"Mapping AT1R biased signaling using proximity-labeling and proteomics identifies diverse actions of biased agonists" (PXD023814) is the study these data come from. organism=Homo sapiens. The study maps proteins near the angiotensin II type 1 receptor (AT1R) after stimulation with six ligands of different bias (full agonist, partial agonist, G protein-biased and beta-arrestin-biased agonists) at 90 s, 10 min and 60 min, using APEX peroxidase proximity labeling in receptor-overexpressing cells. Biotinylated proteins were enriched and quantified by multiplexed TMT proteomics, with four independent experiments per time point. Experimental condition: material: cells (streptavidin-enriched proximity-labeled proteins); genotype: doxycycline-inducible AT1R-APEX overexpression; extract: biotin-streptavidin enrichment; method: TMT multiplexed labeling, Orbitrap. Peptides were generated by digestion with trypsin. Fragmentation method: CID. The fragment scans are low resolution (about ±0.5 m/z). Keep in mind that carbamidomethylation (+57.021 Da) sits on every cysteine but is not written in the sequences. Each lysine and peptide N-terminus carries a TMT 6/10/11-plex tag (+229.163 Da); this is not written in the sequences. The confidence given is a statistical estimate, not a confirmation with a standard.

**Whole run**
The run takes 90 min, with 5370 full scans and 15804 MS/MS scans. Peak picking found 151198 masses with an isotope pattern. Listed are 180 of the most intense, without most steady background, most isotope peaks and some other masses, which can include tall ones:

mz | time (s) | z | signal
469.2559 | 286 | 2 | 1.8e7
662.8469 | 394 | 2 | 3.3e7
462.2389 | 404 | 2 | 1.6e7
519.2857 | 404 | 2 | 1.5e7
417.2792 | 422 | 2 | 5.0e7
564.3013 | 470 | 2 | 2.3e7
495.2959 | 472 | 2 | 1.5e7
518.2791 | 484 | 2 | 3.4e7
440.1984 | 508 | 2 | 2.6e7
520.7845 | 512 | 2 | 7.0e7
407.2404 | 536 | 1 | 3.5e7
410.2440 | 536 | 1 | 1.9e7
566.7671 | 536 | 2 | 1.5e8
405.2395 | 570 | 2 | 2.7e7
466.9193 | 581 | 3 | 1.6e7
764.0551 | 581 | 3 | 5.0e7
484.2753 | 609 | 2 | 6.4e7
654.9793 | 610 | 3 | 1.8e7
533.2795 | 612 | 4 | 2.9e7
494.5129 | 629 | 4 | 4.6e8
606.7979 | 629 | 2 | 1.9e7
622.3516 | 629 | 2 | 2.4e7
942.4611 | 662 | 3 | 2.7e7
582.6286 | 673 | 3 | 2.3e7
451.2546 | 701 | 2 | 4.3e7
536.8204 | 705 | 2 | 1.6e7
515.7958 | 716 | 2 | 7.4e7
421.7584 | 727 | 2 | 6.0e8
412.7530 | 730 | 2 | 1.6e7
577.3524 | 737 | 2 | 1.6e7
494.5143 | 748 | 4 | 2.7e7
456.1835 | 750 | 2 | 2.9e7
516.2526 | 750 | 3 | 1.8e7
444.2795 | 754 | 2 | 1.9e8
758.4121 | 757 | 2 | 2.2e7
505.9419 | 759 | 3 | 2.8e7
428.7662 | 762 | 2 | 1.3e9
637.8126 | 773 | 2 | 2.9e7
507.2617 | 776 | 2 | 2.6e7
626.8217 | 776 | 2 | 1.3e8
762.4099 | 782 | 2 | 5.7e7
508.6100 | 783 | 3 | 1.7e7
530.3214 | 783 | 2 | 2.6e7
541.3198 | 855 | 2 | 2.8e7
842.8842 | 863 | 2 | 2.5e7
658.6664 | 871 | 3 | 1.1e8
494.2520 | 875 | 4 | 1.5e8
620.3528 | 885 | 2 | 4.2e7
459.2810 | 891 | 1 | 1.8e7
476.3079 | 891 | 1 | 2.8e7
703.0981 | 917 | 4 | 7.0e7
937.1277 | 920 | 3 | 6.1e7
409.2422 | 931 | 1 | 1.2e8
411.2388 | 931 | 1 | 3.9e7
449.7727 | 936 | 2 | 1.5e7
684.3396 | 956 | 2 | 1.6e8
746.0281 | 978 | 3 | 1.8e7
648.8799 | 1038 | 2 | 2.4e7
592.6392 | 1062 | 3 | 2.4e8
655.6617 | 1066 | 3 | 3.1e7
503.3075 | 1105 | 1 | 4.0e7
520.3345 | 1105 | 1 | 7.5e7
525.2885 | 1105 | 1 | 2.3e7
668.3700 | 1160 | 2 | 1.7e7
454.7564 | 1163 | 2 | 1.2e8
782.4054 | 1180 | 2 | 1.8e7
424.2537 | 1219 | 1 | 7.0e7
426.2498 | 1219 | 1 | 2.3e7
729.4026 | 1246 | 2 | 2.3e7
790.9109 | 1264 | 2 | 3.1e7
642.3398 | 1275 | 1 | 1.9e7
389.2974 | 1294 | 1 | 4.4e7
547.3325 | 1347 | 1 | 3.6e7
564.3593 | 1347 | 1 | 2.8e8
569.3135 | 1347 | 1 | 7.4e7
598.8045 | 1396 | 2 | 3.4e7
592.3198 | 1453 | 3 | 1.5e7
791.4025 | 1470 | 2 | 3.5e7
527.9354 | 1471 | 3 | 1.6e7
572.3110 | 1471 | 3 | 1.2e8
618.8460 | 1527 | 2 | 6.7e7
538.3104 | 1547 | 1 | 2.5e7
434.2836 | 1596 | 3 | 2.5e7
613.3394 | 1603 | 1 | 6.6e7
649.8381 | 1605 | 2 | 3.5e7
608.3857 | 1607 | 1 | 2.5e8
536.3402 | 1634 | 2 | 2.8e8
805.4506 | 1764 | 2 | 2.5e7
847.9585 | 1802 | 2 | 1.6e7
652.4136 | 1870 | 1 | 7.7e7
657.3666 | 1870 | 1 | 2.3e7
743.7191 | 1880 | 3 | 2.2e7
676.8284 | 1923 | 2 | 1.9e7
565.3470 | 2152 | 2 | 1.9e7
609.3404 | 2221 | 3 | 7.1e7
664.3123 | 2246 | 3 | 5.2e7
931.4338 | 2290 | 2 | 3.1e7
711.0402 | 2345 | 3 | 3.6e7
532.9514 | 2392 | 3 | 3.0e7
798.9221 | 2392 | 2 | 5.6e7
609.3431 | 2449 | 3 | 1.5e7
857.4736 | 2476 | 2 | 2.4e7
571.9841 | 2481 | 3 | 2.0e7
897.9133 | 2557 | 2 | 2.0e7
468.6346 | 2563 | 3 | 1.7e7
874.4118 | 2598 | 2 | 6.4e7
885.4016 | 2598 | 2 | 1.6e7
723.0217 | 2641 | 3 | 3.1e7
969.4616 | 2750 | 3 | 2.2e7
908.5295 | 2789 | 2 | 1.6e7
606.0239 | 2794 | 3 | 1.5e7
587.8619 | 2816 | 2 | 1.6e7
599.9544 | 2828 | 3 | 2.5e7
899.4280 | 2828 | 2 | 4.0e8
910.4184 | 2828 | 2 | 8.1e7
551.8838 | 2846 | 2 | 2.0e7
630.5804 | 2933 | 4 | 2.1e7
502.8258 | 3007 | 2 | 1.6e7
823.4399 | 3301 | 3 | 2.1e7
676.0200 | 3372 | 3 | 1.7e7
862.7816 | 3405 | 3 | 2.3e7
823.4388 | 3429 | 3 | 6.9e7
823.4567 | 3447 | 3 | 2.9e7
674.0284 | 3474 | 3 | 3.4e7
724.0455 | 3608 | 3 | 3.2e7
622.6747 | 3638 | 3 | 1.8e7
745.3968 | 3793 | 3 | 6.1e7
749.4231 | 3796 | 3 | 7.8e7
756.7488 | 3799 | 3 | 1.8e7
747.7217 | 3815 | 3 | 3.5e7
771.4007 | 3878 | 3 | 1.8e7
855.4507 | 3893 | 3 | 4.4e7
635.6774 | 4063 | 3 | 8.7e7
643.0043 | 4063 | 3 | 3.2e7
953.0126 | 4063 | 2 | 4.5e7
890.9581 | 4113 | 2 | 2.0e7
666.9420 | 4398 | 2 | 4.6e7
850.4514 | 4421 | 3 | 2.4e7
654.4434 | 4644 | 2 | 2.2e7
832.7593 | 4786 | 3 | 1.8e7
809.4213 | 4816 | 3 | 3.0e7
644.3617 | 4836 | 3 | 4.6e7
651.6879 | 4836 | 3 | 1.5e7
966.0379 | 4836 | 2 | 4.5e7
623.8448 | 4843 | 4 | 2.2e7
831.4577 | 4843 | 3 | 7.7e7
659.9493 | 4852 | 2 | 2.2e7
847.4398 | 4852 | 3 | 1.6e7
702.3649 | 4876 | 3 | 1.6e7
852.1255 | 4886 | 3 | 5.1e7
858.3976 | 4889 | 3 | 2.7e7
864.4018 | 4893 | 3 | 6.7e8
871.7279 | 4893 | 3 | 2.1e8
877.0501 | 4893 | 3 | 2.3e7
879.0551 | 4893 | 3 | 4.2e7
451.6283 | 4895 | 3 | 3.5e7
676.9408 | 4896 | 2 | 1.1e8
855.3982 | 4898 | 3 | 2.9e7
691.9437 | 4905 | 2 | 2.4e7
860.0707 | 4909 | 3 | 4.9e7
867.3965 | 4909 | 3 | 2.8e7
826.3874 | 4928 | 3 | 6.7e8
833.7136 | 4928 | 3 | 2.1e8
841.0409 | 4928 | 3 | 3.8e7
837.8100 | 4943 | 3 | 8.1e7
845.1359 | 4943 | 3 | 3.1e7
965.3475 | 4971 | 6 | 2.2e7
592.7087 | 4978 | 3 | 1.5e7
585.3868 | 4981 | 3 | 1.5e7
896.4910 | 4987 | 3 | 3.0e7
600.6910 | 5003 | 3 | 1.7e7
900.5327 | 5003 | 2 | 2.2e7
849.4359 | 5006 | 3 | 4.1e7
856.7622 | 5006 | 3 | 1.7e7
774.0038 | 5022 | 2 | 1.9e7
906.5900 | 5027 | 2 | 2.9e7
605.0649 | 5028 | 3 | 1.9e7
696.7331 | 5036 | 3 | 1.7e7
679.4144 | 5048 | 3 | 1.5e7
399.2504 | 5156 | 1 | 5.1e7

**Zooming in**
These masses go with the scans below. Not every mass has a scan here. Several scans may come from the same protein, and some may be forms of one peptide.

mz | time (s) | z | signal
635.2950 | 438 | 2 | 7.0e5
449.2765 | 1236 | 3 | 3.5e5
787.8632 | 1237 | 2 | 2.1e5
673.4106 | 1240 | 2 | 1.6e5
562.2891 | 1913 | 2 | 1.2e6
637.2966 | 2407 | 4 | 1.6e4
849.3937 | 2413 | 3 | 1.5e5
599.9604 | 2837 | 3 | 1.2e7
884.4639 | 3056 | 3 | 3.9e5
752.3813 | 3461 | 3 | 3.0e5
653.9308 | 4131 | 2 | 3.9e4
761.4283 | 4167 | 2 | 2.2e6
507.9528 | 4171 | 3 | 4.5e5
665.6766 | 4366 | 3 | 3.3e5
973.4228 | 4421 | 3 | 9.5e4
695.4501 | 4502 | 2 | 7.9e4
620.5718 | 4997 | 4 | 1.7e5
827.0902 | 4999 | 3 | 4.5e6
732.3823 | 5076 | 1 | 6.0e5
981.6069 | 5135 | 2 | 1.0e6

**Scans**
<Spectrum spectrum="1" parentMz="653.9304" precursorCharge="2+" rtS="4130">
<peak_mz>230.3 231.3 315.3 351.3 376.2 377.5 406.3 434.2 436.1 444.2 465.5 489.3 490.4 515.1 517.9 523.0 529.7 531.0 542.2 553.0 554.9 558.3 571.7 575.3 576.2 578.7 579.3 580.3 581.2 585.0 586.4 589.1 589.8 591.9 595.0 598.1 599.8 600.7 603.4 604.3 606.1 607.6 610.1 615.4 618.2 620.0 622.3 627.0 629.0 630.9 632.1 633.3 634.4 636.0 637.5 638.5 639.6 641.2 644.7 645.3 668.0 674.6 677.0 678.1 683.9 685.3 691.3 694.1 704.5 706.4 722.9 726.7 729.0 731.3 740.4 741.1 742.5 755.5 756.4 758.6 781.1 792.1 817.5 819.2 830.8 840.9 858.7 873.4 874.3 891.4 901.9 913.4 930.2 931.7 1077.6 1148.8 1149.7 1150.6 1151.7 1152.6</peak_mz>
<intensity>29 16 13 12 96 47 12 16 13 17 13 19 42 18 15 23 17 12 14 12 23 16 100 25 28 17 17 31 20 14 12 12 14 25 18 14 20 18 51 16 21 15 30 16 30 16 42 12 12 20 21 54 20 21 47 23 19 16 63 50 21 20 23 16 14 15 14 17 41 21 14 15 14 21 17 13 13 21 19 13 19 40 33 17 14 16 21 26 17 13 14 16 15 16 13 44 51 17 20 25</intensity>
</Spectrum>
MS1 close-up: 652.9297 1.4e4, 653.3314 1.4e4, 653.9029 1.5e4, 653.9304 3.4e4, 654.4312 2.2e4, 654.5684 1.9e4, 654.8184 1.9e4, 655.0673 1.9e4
Top candidate: FLLAGSLK
Match confidence: near certain, 98%
Could also be: none
Protein: DmX-like protein 2 (DMXL2, Q8TDJ6)
Interpreted peaks: 376.2 y(1), 489.3 y(2), 490.4 b(2), 603.4 b(3), 604.3 b(3) 13C, 615.4 y(4)-H2O, 633.3 y(4), 634.4 y(4) 13C, 644.7 p-H2O++, 704.5 y(5), 817.5 y(6)

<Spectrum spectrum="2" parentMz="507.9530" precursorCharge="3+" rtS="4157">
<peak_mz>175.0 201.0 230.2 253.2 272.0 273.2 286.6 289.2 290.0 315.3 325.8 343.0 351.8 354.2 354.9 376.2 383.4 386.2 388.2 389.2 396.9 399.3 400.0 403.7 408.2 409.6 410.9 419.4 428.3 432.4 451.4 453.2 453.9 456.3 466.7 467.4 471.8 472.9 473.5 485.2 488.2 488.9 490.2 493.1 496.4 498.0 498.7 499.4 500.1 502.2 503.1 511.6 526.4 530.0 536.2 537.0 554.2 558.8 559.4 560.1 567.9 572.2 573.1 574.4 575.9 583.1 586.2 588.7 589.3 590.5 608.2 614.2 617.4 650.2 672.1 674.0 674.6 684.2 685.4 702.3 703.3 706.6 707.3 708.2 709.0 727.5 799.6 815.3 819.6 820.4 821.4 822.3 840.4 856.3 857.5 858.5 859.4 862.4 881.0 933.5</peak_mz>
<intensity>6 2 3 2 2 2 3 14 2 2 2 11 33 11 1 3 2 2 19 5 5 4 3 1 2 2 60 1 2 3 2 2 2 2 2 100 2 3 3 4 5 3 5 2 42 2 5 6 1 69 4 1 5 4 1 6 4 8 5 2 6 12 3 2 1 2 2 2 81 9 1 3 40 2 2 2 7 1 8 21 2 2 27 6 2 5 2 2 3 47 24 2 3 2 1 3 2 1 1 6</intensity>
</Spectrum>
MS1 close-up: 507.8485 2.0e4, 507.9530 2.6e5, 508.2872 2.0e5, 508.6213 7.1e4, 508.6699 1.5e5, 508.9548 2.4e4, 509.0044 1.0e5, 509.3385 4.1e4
Top candidate: FCLGLLSNVNR
Match confidence: near certain, 99%
Could also be: none
Protein: Mothers against decapentaplegic homolog 5 (SMAD5, Q99717) (or a close relative)
Interpreted peaks: 175.0 y(1), 289.2 y(2), 343.0 y(6)-NH3++ or y(6)-H2O++, 351.8 y(6)++, 354.2 b(4)++, 388.2 y(3), 389.2 y(3) 13C, 408.2 y(7)++, 410.9 b(5)++, 467.4 b(6)++, 502.2 y(4), 503.1 y(4) 13C, 572.2 y(5)-NH3, 573.1 y(5)-NH3 13C, 589.3 y(5), 590.5 y(5) 13C, 617.4 b(9)++, 685.4 y(6)-NH3, 702.3 y(6), 703.3 y(6) 13C, 707.3 b(4), 708.2 b(4) 13C, 820.4 b(5), 821.4 b(5) 13C, 933.5 b(6)

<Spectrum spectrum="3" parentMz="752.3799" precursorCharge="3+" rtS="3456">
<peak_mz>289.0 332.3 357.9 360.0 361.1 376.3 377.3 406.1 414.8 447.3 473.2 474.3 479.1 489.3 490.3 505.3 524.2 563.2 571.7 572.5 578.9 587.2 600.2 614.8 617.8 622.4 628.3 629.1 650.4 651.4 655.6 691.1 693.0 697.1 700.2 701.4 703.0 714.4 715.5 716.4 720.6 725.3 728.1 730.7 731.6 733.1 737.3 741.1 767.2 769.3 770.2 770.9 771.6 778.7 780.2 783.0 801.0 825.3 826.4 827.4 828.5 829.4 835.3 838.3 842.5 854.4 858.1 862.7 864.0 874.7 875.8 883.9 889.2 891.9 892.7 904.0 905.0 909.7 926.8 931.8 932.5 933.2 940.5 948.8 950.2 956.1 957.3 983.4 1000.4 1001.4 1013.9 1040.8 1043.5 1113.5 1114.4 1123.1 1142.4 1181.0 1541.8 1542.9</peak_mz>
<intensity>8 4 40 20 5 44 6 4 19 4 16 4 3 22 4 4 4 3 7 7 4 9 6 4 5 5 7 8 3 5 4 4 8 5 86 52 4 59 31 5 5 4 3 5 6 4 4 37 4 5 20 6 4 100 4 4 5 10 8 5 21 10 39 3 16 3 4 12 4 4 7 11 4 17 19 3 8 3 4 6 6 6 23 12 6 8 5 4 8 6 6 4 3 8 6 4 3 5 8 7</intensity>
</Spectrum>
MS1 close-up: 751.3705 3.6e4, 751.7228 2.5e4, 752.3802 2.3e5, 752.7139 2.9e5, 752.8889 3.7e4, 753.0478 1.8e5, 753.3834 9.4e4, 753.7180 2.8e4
Top candidate: no reliable match

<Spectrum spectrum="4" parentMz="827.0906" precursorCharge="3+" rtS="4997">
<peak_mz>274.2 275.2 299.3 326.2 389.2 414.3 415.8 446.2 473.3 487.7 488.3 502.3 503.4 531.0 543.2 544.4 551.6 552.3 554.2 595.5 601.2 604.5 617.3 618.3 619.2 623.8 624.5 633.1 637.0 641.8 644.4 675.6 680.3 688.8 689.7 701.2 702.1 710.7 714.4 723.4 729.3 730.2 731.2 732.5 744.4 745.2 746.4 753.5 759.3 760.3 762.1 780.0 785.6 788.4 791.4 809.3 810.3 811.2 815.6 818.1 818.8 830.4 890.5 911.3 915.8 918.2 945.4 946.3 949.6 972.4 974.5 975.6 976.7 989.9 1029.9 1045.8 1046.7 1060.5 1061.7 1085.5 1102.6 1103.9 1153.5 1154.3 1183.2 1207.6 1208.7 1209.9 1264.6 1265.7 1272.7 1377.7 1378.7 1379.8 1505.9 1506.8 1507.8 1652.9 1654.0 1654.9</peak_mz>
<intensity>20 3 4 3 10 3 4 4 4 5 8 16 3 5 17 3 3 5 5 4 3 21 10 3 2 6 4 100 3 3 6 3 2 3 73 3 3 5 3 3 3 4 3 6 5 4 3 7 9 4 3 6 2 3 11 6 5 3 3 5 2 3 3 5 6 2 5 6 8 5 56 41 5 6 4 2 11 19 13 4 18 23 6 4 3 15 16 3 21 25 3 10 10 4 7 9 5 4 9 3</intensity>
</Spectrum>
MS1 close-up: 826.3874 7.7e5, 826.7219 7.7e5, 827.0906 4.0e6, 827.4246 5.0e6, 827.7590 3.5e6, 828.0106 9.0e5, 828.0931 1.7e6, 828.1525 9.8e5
Top candidate: EALTDADDFGLQFPLDLDVR
Match confidence: near certain, 99%
Could also be: none
Protein: Phospholipid scramblase 3 (PLSCR3, Q9NRY6)
Interpreted peaks: 274.2 y(2), 389.2 y(3), 414.3 y(7)++, 502.3 y(4), 503.4 y(4) 13C, 543.2 b(3), 544.4 b(3) 13C, 604.5 b(9)++, 617.3 y(5), 618.3 y(5) 13C, 633.1 b(10)++, 637.0 y(11)++, 644.4 b(4), 689.7 b(11)++, 753.5 b(12)++, 830.4 b(6), 945.4 b(7), 974.5 y(8), 975.6 y(8) 13C, 1060.5 b(8), 1102.6 y(9), 1103.9 b(18)++, 1207.6 b(9), 1264.6 b(10), 1272.7 y(11), 1377.7 b(11), 1378.7 b(11) 13C, 1505.9 b(12), 1652.9 b(13)

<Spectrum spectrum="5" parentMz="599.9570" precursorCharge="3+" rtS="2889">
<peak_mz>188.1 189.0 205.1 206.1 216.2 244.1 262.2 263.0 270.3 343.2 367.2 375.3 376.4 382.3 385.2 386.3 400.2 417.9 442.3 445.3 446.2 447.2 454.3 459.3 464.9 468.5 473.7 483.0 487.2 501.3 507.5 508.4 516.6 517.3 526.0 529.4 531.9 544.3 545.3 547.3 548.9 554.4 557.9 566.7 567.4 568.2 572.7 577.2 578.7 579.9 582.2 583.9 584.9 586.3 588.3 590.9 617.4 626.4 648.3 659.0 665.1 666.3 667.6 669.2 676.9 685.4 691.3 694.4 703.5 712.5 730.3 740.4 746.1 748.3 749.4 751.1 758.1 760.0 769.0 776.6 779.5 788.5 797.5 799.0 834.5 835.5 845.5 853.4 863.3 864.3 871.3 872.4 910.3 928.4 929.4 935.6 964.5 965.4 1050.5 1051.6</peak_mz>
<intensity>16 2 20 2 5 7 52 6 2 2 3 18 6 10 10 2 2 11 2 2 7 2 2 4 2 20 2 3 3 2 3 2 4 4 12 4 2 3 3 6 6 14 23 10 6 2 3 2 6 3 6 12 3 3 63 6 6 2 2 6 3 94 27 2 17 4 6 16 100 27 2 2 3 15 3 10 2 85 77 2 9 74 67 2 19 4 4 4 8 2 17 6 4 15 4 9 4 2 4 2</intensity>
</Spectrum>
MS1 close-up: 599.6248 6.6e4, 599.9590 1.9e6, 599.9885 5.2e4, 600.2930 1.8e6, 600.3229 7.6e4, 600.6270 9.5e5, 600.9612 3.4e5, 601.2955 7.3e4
Top candidate: YDSAPATDGSGTALGW
Match confidence: near certain, 99%
Could also be: none
Protein: Streptavidin (P22629, Streptomyces avidinii), a common contaminant
Interpreted peaks: 205.1 y(1), 244.1 y(2)-H2O, 262.2 y(2), 375.3 y(3), 376.4 y(3) 13C, 382.3 b(5)++, 417.9 b(6)++, 446.2 y(4), 447.2 y(4) 13C, 468.5 b(7)++, 526.0 b(8)++, 547.3 y(5), 554.4 b(9)++, 567.4 a(3), 586.3 y(6)-H2O, 648.3 b(4)-H2O, 666.3 b(4), 676.9 b(12)++, 691.3 y(7), 703.5 b(13)-H2O++, 712.5 b(13)++, 748.3 y(8), 749.4 y(8) 13C, 760.0 b(14)-H2O++, 769.0 b(14)++, 788.5 b(15)-H2O++, 797.5 b(15)++, 834.5 b(6), 835.5 b(6) 13C, 863.3 y(9), 864.3 y(9) 13C, 935.6 b(7), 964.5 y(10), 965.4 y(10) 13C, 1050.5 b(8), 1051.6 b(8) 13C

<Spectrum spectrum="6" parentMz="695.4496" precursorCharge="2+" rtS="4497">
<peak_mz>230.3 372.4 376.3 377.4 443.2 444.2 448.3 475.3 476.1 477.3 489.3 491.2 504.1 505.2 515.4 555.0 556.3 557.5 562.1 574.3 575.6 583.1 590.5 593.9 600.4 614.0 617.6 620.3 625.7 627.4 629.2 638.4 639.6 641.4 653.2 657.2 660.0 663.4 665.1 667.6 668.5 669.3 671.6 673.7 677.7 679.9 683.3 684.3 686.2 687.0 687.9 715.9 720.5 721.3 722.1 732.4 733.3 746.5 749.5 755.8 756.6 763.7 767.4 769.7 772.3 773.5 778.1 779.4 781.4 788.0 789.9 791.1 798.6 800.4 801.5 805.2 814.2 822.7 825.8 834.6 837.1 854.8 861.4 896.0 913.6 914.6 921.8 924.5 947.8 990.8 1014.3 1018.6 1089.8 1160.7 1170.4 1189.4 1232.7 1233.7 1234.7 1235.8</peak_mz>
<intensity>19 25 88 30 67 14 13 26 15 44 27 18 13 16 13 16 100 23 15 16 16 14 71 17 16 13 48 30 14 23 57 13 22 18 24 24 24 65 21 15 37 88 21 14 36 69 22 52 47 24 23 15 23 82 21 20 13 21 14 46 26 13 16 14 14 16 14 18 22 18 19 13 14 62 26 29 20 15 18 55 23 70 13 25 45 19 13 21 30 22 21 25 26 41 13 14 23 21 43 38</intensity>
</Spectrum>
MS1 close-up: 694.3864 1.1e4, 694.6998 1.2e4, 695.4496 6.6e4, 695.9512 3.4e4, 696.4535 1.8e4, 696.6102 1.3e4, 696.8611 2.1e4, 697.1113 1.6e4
Top candidate: AAALLMLTK
Match confidence: near certain, 99%
Could also be: none
Protein: Cyclin-D1-binding protein 1 (CCNDBP1, O95273)
Interpreted peaks: 372.4 b(2), 376.3 y(1), 377.4 y(1) 13C, 443.2 b(3), 444.2 b(3) 13C, 477.3 y(2), 556.3 b(4), 557.5 b(4) 13C, 590.5 y(3), 669.3 b(5), 686.2 p-H2O++, 721.3 y(4), 722.1 y(4) 13C, 800.4 b(6), 801.5 b(6) 13C, 834.6 y(5), 913.6 b(7), 914.6 b(7) 13C, 947.8 y(6), 1018.6 y(7), 1089.8 y(8)

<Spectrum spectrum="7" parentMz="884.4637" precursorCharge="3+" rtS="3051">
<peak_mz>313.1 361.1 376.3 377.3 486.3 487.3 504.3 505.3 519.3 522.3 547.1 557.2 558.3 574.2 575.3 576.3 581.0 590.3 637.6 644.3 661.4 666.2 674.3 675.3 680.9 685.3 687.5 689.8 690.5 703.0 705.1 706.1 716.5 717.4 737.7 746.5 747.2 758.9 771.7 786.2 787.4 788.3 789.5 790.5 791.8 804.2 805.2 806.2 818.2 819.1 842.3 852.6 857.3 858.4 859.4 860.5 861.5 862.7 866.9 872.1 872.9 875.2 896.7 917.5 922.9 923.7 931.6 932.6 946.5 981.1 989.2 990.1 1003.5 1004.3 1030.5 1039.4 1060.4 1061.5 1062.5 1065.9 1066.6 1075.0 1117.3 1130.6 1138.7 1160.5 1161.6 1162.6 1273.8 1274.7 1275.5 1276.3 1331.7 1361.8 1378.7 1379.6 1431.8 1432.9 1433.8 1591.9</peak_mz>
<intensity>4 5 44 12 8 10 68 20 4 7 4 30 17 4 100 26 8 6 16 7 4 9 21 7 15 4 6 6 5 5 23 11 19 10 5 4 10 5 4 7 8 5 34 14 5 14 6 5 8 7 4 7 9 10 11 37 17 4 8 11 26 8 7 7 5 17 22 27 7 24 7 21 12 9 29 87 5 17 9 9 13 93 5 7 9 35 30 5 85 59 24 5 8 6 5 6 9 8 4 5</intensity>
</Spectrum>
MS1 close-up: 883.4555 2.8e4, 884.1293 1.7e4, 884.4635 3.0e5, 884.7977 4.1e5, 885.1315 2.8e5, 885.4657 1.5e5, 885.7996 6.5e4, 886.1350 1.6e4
Top candidate: DVISNTSDVIGTCEAADVAQK
Match confidence: near certain, 99%
Could also be: none
Protein: STE20-like serine/threonine-protein kinase (SLK, Q9H2G2)
Interpreted peaks: 376.3 y(1), 377.3 y(1) 13C, 486.3 y(2)-H2O, 487.3 y(2)-NH3, 504.3 y(2), 505.3 y(2) 13C, 557.2 b(3), 575.3 y(3), 576.3 y(3) 13C, 637.6 b(10)++, 644.3 b(4), 661.4 y(10)++, 666.2 b(11)++, 674.3 y(4), 675.3 y(4) 13C, 680.9 y(11)-H2O++, 689.8 y(11)++, 716.5 b(12)++, 746.5 y(12)++, 789.5 y(5), 790.5 y(5) 13C, 859.4 b(6), 860.5 y(6), 861.5 y(6) 13C, 922.9 b(16)-H2O++, 931.6 y(7), 946.5 b(7), 1039.4 b(18)++, 1061.5 b(8), 1062.5 b(8) 13C, 1075.0 b(19)++, 1138.7 b(20)++, 1160.5 b(9), 1161.6 b(9) 13C, 1273.8 b(10), 1274.7 b(10) 13C, 1378.7 y(11), 1431.8 b(12), 1432.9 b(12) 13C, 1591.9 b(13)

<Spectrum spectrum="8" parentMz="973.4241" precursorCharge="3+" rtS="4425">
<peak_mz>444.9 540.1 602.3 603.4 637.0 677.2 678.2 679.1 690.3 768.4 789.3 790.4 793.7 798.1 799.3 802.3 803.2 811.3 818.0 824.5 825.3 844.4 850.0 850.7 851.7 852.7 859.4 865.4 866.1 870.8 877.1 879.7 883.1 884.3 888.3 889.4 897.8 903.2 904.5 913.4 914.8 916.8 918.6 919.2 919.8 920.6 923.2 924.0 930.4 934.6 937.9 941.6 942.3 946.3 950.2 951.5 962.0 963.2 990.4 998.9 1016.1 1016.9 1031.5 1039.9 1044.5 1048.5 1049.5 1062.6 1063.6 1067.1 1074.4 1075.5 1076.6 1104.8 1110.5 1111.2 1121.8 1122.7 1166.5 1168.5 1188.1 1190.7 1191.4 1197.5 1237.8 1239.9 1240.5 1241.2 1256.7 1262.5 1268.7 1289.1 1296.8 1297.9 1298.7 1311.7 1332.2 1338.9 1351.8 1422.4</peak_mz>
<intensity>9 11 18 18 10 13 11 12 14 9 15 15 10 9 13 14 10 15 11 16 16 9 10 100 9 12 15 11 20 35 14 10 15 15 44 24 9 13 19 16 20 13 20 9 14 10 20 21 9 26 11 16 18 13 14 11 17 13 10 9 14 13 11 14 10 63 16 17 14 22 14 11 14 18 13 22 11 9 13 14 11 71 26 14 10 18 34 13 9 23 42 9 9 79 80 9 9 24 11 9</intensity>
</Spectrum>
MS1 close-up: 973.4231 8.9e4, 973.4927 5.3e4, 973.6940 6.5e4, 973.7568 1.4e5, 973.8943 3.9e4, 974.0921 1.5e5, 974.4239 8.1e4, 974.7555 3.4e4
Top candidate: CGENVVGEGTGCTAMDQVFHVDCF
Match confidence: near certain, 99%
Could also be: none
Protein: Lipoma-preferred partner (LPP, Q93052)
Interpreted peaks: 540.1 y(4), 677.2 y(5), 690.3 b(4), 789.3 b(5), 811.3 b(14)++, 877.1 b(15)++, 888.3 b(6), 889.4 b(6) 13C, 923.2 y(7) or y(16)++, 1016.1 y(18)++, 1074.4 b(8), 1075.5 b(8) 13C, 1166.5 y(9)

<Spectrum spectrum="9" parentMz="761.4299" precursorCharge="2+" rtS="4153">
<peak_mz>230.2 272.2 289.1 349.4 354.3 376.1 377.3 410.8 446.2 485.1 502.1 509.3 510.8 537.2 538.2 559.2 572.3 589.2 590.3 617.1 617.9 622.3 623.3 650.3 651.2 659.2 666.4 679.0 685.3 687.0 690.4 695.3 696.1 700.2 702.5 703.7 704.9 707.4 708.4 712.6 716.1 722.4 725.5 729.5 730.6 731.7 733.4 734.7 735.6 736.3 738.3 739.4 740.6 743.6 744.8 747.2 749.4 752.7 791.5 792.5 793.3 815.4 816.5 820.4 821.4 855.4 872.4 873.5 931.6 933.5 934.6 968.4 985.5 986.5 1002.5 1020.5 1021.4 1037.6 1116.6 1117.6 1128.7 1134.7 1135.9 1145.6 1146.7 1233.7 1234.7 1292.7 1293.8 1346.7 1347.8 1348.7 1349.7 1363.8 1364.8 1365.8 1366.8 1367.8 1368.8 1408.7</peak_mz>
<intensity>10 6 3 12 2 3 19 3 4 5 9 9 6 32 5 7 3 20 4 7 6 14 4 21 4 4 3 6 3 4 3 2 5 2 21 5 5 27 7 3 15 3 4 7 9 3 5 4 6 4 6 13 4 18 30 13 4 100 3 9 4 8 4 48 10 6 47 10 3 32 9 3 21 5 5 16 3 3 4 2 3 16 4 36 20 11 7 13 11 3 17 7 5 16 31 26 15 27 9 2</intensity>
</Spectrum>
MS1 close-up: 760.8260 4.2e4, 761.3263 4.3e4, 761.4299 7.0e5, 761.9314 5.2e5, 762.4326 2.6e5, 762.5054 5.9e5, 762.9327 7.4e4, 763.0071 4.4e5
Same neutral mass as scan 2, in a different charge state and at about the same time. Shared peaks include scan 2's b(4), b(5), b(6), y(2), y(4), y(5) and y(6).
Top candidate: FCLGLLSNVNR
Match confidence: near certain, 99%
Could also be: none
Protein: Mothers against decapentaplegic homolog 5 (SMAD5, Q99717) (or a close relative)
Interpreted peaks: 289.1 y(2), 377.3 b(1), 502.1 y(4), 509.3 a(2), 537.2 b(2), 538.2 b(2) 13C, 572.3 y(5)-NH3, 589.2 y(5), 590.3 y(5) 13C, 622.3 a(3), 650.3 b(3), 651.2 b(3) 13C, 685.3 y(6)-NH3, 702.5 y(6), 707.4 b(4), 708.4 b(4) 13C, 752.7 p-H2O++, 815.4 y(7), 816.5 y(7) 13C, 820.4 b(5), 821.4 b(5) 13C, 855.4 y(8)-NH3, 872.4 y(8), 873.5 y(8) 13C, 933.5 b(6), 934.6 b(6) 13C, 968.4 y(9)-NH3, 985.5 y(9), 986.5 y(9) 13C, 1002.5 b(7)-H2O, 1020.5 b(7), 1021.4 b(7) 13C, 1116.6 b(8)-H2O, 1134.7 b(8), 1135.9 b(8) 13C, 1145.6 y(10), 1146.7 y(10) 13C, 1233.7 b(9), 1234.7 b(9) 13C, 1347.8 b(10), 1348.7 b(10) 13C

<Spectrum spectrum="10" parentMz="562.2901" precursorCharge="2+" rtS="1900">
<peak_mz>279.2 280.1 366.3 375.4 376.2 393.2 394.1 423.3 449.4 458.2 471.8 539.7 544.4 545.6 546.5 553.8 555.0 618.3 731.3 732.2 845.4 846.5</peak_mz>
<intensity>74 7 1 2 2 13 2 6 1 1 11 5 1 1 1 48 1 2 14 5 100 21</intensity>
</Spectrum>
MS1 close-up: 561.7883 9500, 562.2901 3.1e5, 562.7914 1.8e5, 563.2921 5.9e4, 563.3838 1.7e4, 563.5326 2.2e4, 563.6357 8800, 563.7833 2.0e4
Top candidate: EVCINPY
Match confidence: near certain, 98%
Could also be: none
Protein: Mothers against decapentaplegic homolog 5 (SMAD5, Q99717) (or a close relative)
Interpreted peaks: 279.2 y(2), 393.2 y(3), 394.1 y(3) 13C, 618.3 b(3), 731.3 b(4), 732.2 b(4) 13C, 845.4 b(5), 846.5 b(5) 13C

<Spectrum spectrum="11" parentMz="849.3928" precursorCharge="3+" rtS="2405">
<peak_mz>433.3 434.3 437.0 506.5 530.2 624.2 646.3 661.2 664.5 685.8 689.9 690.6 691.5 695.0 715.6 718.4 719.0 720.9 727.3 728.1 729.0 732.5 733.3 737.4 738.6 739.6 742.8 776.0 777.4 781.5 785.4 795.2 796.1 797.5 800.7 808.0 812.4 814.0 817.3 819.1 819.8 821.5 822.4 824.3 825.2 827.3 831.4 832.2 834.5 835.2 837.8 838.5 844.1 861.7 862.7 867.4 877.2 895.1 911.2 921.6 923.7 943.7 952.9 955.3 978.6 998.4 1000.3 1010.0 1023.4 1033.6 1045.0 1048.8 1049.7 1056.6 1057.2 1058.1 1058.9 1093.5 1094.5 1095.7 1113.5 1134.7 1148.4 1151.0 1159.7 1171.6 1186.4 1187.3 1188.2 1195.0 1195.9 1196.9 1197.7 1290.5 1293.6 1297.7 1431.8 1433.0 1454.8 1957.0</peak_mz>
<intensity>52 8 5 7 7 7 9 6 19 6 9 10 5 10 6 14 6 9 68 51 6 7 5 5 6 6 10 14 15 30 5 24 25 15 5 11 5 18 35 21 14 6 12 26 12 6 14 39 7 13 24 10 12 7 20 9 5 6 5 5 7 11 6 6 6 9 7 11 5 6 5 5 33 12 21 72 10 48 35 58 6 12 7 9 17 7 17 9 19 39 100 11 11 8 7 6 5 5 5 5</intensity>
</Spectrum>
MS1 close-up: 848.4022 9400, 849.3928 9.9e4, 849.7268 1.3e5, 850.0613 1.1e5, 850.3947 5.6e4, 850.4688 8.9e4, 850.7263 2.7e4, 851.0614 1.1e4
Top candidate: ESTNYPGDYTLCVSCDGK + a sodium ion in place of a proton (+21.982 Da) (site open)
Match confidence: very likely, 90%
Could also be: none
Protein: Tyrosine-protein kinase CSK (CSK, P41240)
Interpreted peaks: 433.3 y(2), 434.3 y(2) 13C, 646.3 y(9)++, 661.2 b(4), 718.4 y(10)-H2O++, 727.3 y(10)++, 776.0 y(11)-H2O++, 817.3 y(5), 824.3 b(5), 825.2 b(5) 13C, 861.7 y(13)++, 943.7 y(14)++, 978.6 b(7), 1000.3 y(15)++, 1057.2 b(16)++, 1093.5 b(8), 1171.6 y(8)-H2O, 1290.5 y(9)

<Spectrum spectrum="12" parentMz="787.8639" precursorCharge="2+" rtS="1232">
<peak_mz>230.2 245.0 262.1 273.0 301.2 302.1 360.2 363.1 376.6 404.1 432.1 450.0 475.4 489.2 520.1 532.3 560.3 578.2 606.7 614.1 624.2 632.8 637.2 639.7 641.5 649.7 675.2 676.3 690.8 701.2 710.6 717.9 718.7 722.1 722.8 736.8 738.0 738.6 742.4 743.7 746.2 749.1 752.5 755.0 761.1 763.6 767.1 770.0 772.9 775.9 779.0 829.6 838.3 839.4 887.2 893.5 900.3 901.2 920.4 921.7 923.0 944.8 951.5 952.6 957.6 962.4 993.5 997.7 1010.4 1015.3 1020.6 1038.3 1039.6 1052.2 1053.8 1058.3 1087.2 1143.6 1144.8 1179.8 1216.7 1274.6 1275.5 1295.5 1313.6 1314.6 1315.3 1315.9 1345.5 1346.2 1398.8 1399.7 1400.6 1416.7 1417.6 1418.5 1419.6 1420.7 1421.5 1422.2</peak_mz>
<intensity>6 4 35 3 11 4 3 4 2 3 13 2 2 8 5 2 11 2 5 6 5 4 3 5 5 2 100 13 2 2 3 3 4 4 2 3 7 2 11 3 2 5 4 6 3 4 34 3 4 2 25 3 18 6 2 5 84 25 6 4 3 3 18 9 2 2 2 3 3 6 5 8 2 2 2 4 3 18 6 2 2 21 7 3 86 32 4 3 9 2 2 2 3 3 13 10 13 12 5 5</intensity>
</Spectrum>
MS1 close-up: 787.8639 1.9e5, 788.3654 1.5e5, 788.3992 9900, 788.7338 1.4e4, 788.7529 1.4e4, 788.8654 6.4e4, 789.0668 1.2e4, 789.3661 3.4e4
Top candidate: AMGADYLSCDSR
Match confidence: near certain, 99%
Could also be: none
Protein: Tight junction protein 2 (TJP2, Q9UDY2)
Interpreted peaks: 262.1 y(2), 301.2 b(1), 404.1 a(2), 432.1 b(2), 489.2 b(3), 520.1 y(4)-NH3, 532.3 a(4), 560.3 b(4), 624.2 y(5), 675.2 b(5), 676.3 b(5) 13C, 779.0 p-H2O++, 838.3 b(6), 839.4 b(6) 13C, 900.3 y(7), 901.2 y(7) 13C, 951.5 b(7), 952.6 b(7) 13C, 1015.3 y(8), 1020.6 b(8)-H2O, 1143.6 y(10), 1274.6 y(11), 1275.5 y(11) 13C, 1295.5 b(10)-H2O, 1313.6 b(10), 1314.6 b(10) 13C, 1400.6 b(11)

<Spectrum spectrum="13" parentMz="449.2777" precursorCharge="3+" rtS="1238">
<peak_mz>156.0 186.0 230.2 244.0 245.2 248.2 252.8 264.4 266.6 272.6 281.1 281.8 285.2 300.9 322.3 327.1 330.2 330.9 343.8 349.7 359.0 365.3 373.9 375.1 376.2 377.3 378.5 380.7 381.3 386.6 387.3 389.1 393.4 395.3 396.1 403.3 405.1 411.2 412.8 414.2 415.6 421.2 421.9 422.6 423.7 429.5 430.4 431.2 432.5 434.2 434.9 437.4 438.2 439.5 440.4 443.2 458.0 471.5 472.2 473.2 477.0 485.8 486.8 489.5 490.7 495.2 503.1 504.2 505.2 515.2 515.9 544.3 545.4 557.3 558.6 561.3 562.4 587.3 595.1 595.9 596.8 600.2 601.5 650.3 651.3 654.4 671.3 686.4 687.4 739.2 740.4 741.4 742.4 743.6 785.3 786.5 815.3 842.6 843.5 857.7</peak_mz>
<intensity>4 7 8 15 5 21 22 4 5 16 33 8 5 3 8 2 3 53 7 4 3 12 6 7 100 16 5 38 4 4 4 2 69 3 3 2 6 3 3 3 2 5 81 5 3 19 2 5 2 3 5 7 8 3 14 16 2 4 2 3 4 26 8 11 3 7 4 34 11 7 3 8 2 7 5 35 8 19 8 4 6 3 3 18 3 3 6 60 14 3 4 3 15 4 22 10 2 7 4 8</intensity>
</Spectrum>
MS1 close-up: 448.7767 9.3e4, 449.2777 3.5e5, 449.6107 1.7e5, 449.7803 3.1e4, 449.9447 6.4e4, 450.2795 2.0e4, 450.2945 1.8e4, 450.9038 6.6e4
Top candidate: EVVEVGQK
Match confidence: near certain, 99%
Could also be: none
Protein: STE20-like serine/threonine-protein kinase (SLK, Q9H2G2)
Interpreted peaks: 252.8 y(2)++, 281.1 y(3)++, 330.9 y(4)++, 376.2 y(1), 377.3 y(1) 13C, 393.4 b(5)++, 421.9 b(6)++, 443.2 p-H2O+++, 504.2 y(2), 505.2 y(2) 13C, 544.3 y(3)-NH3, 545.4 y(3)-NH3 13C, 557.3 b(3), 561.3 y(3), 562.4 y(3) 13C, 686.4 b(4), 687.4 b(4) 13C, 785.3 b(5), 786.5 b(5) 13C

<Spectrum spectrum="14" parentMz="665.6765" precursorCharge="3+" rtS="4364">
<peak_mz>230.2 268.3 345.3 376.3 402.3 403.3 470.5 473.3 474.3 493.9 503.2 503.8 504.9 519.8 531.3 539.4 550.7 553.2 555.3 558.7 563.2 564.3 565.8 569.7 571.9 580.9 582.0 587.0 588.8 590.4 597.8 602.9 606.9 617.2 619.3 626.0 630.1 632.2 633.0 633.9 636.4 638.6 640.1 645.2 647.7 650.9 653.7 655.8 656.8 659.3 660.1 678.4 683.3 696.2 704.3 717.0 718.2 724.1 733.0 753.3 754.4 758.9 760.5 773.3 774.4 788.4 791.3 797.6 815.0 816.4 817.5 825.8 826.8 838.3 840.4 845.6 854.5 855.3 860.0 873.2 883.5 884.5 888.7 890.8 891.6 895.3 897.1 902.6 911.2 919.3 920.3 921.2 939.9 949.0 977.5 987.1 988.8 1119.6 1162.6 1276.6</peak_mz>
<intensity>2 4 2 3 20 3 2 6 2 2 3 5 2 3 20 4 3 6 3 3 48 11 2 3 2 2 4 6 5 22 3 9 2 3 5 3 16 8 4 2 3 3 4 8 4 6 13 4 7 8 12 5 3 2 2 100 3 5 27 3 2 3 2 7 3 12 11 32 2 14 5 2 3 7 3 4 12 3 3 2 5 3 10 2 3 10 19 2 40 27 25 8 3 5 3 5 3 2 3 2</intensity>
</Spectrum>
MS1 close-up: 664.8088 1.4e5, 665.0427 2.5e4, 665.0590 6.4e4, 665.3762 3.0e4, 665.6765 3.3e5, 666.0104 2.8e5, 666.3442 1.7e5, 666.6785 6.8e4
Top candidate: no reliable match

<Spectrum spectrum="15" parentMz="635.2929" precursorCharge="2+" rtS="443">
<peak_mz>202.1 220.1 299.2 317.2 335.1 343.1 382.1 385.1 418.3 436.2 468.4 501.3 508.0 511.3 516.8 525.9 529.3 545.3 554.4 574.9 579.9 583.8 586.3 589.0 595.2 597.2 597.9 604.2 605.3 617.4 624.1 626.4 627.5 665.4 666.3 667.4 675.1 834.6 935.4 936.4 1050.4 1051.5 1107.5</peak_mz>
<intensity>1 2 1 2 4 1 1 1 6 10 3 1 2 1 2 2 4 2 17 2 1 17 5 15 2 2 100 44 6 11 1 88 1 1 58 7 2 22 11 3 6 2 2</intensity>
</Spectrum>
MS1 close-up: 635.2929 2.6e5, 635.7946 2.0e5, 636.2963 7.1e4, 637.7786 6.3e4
Relative to scan 5, this peptide measures about 528.28 Da lighter. Recurring here: that scan's b(4), b(6), b(7) and b(8). Shifted by that mass: scan 5's y(9) to 335.1 (y(4) here), y(10) to 436.2 (y(5) here).
Top candidate: YDSAPATDGSG
Match confidence: near certain, 99%
Could also be: none
Protein: Streptavidin (P22629, Streptomyces avidinii), a common contaminant
Interpreted peaks: 335.1 y(4), 418.3 y(5)-H2O, 436.2 y(5), 586.3 y(7)-H2O, 604.2 y(7), 605.3 y(7) 13C, 626.4 p-H2O++, 666.3 b(4), 667.4 b(4) 13C, 834.6 b(6), 935.4 b(7), 936.4 b(7) 13C, 1050.4 b(8), 1051.5 b(8) 13C

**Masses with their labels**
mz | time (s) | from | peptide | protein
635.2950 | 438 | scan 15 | YDSAPATDGSG | Streptavidin (P22629) of Streptomyces avidinii, a contaminant
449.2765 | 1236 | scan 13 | EVVEVGQK | SLK
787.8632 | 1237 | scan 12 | AMGADYLSCDSR | TJP2
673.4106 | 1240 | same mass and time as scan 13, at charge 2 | EVVEVGQK | SLK
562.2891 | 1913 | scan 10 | EVCINPY | SMAD5 (or a close relative)
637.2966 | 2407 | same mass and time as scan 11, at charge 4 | ESTNYPGDYTLCVSCDGK with a sodium ion in place of a proton (+21.982 Da) (unlocalised) | CSK
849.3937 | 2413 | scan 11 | ESTNYPGDYTLCVSCDGK plus a sodium ion in place of a proton (+21.982 Da), site not determined | CSK
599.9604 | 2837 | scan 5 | YDSAPATDGSGTALGW | Streptavidin (P22629) of Streptomyces avidinii, a contaminant
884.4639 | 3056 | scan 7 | DVISNTSDVIGTCEAADVAQK | SLK
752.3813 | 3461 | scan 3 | not assigned | -
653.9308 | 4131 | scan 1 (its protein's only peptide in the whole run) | FLLAGSLK | DMXL2 (rests on one peptide)
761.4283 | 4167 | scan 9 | FCLGLLSNVNR | SMAD5 (or a close relative)
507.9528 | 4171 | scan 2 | FCLGLLSNVNR | SMAD5 (or a close relative)
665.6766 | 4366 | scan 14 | not assigned | -
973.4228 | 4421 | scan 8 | CGENVVGEGTGCTAMDQVFHVDCF | LPP
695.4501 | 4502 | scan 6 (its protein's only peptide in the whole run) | AAALLMLTK | CCNDBP1 (rests on one peptide)
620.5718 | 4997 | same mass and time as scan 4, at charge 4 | EALTDADDFGLQFPLDLDVR | PLSCR3
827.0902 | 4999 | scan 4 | EALTDADDFGLQFPLDLDVR | PLSCR3
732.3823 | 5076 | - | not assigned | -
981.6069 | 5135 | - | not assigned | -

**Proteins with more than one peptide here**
- Scans 2, 9 and 10: 2 peptides of Mothers against decapentaplegic homolog 5 (SMAD5, Q99717). These scans cover residues 120-126 and 309-319 of its 465 residues. Each could also come from a close relative.
- Scans 5 and 15: 2 peptides of Streptavidin (P22629, Streptomyces avidinii), a common contaminant. These scans cover residues 84-99 of its 183 residues.
- Scans 7 and 13: 2 peptides of STE20-like serine/threonine-protein kinase (SLK, Q9H2G2). These scans cover residues 540-560 and 576-583 of its 1235 residues.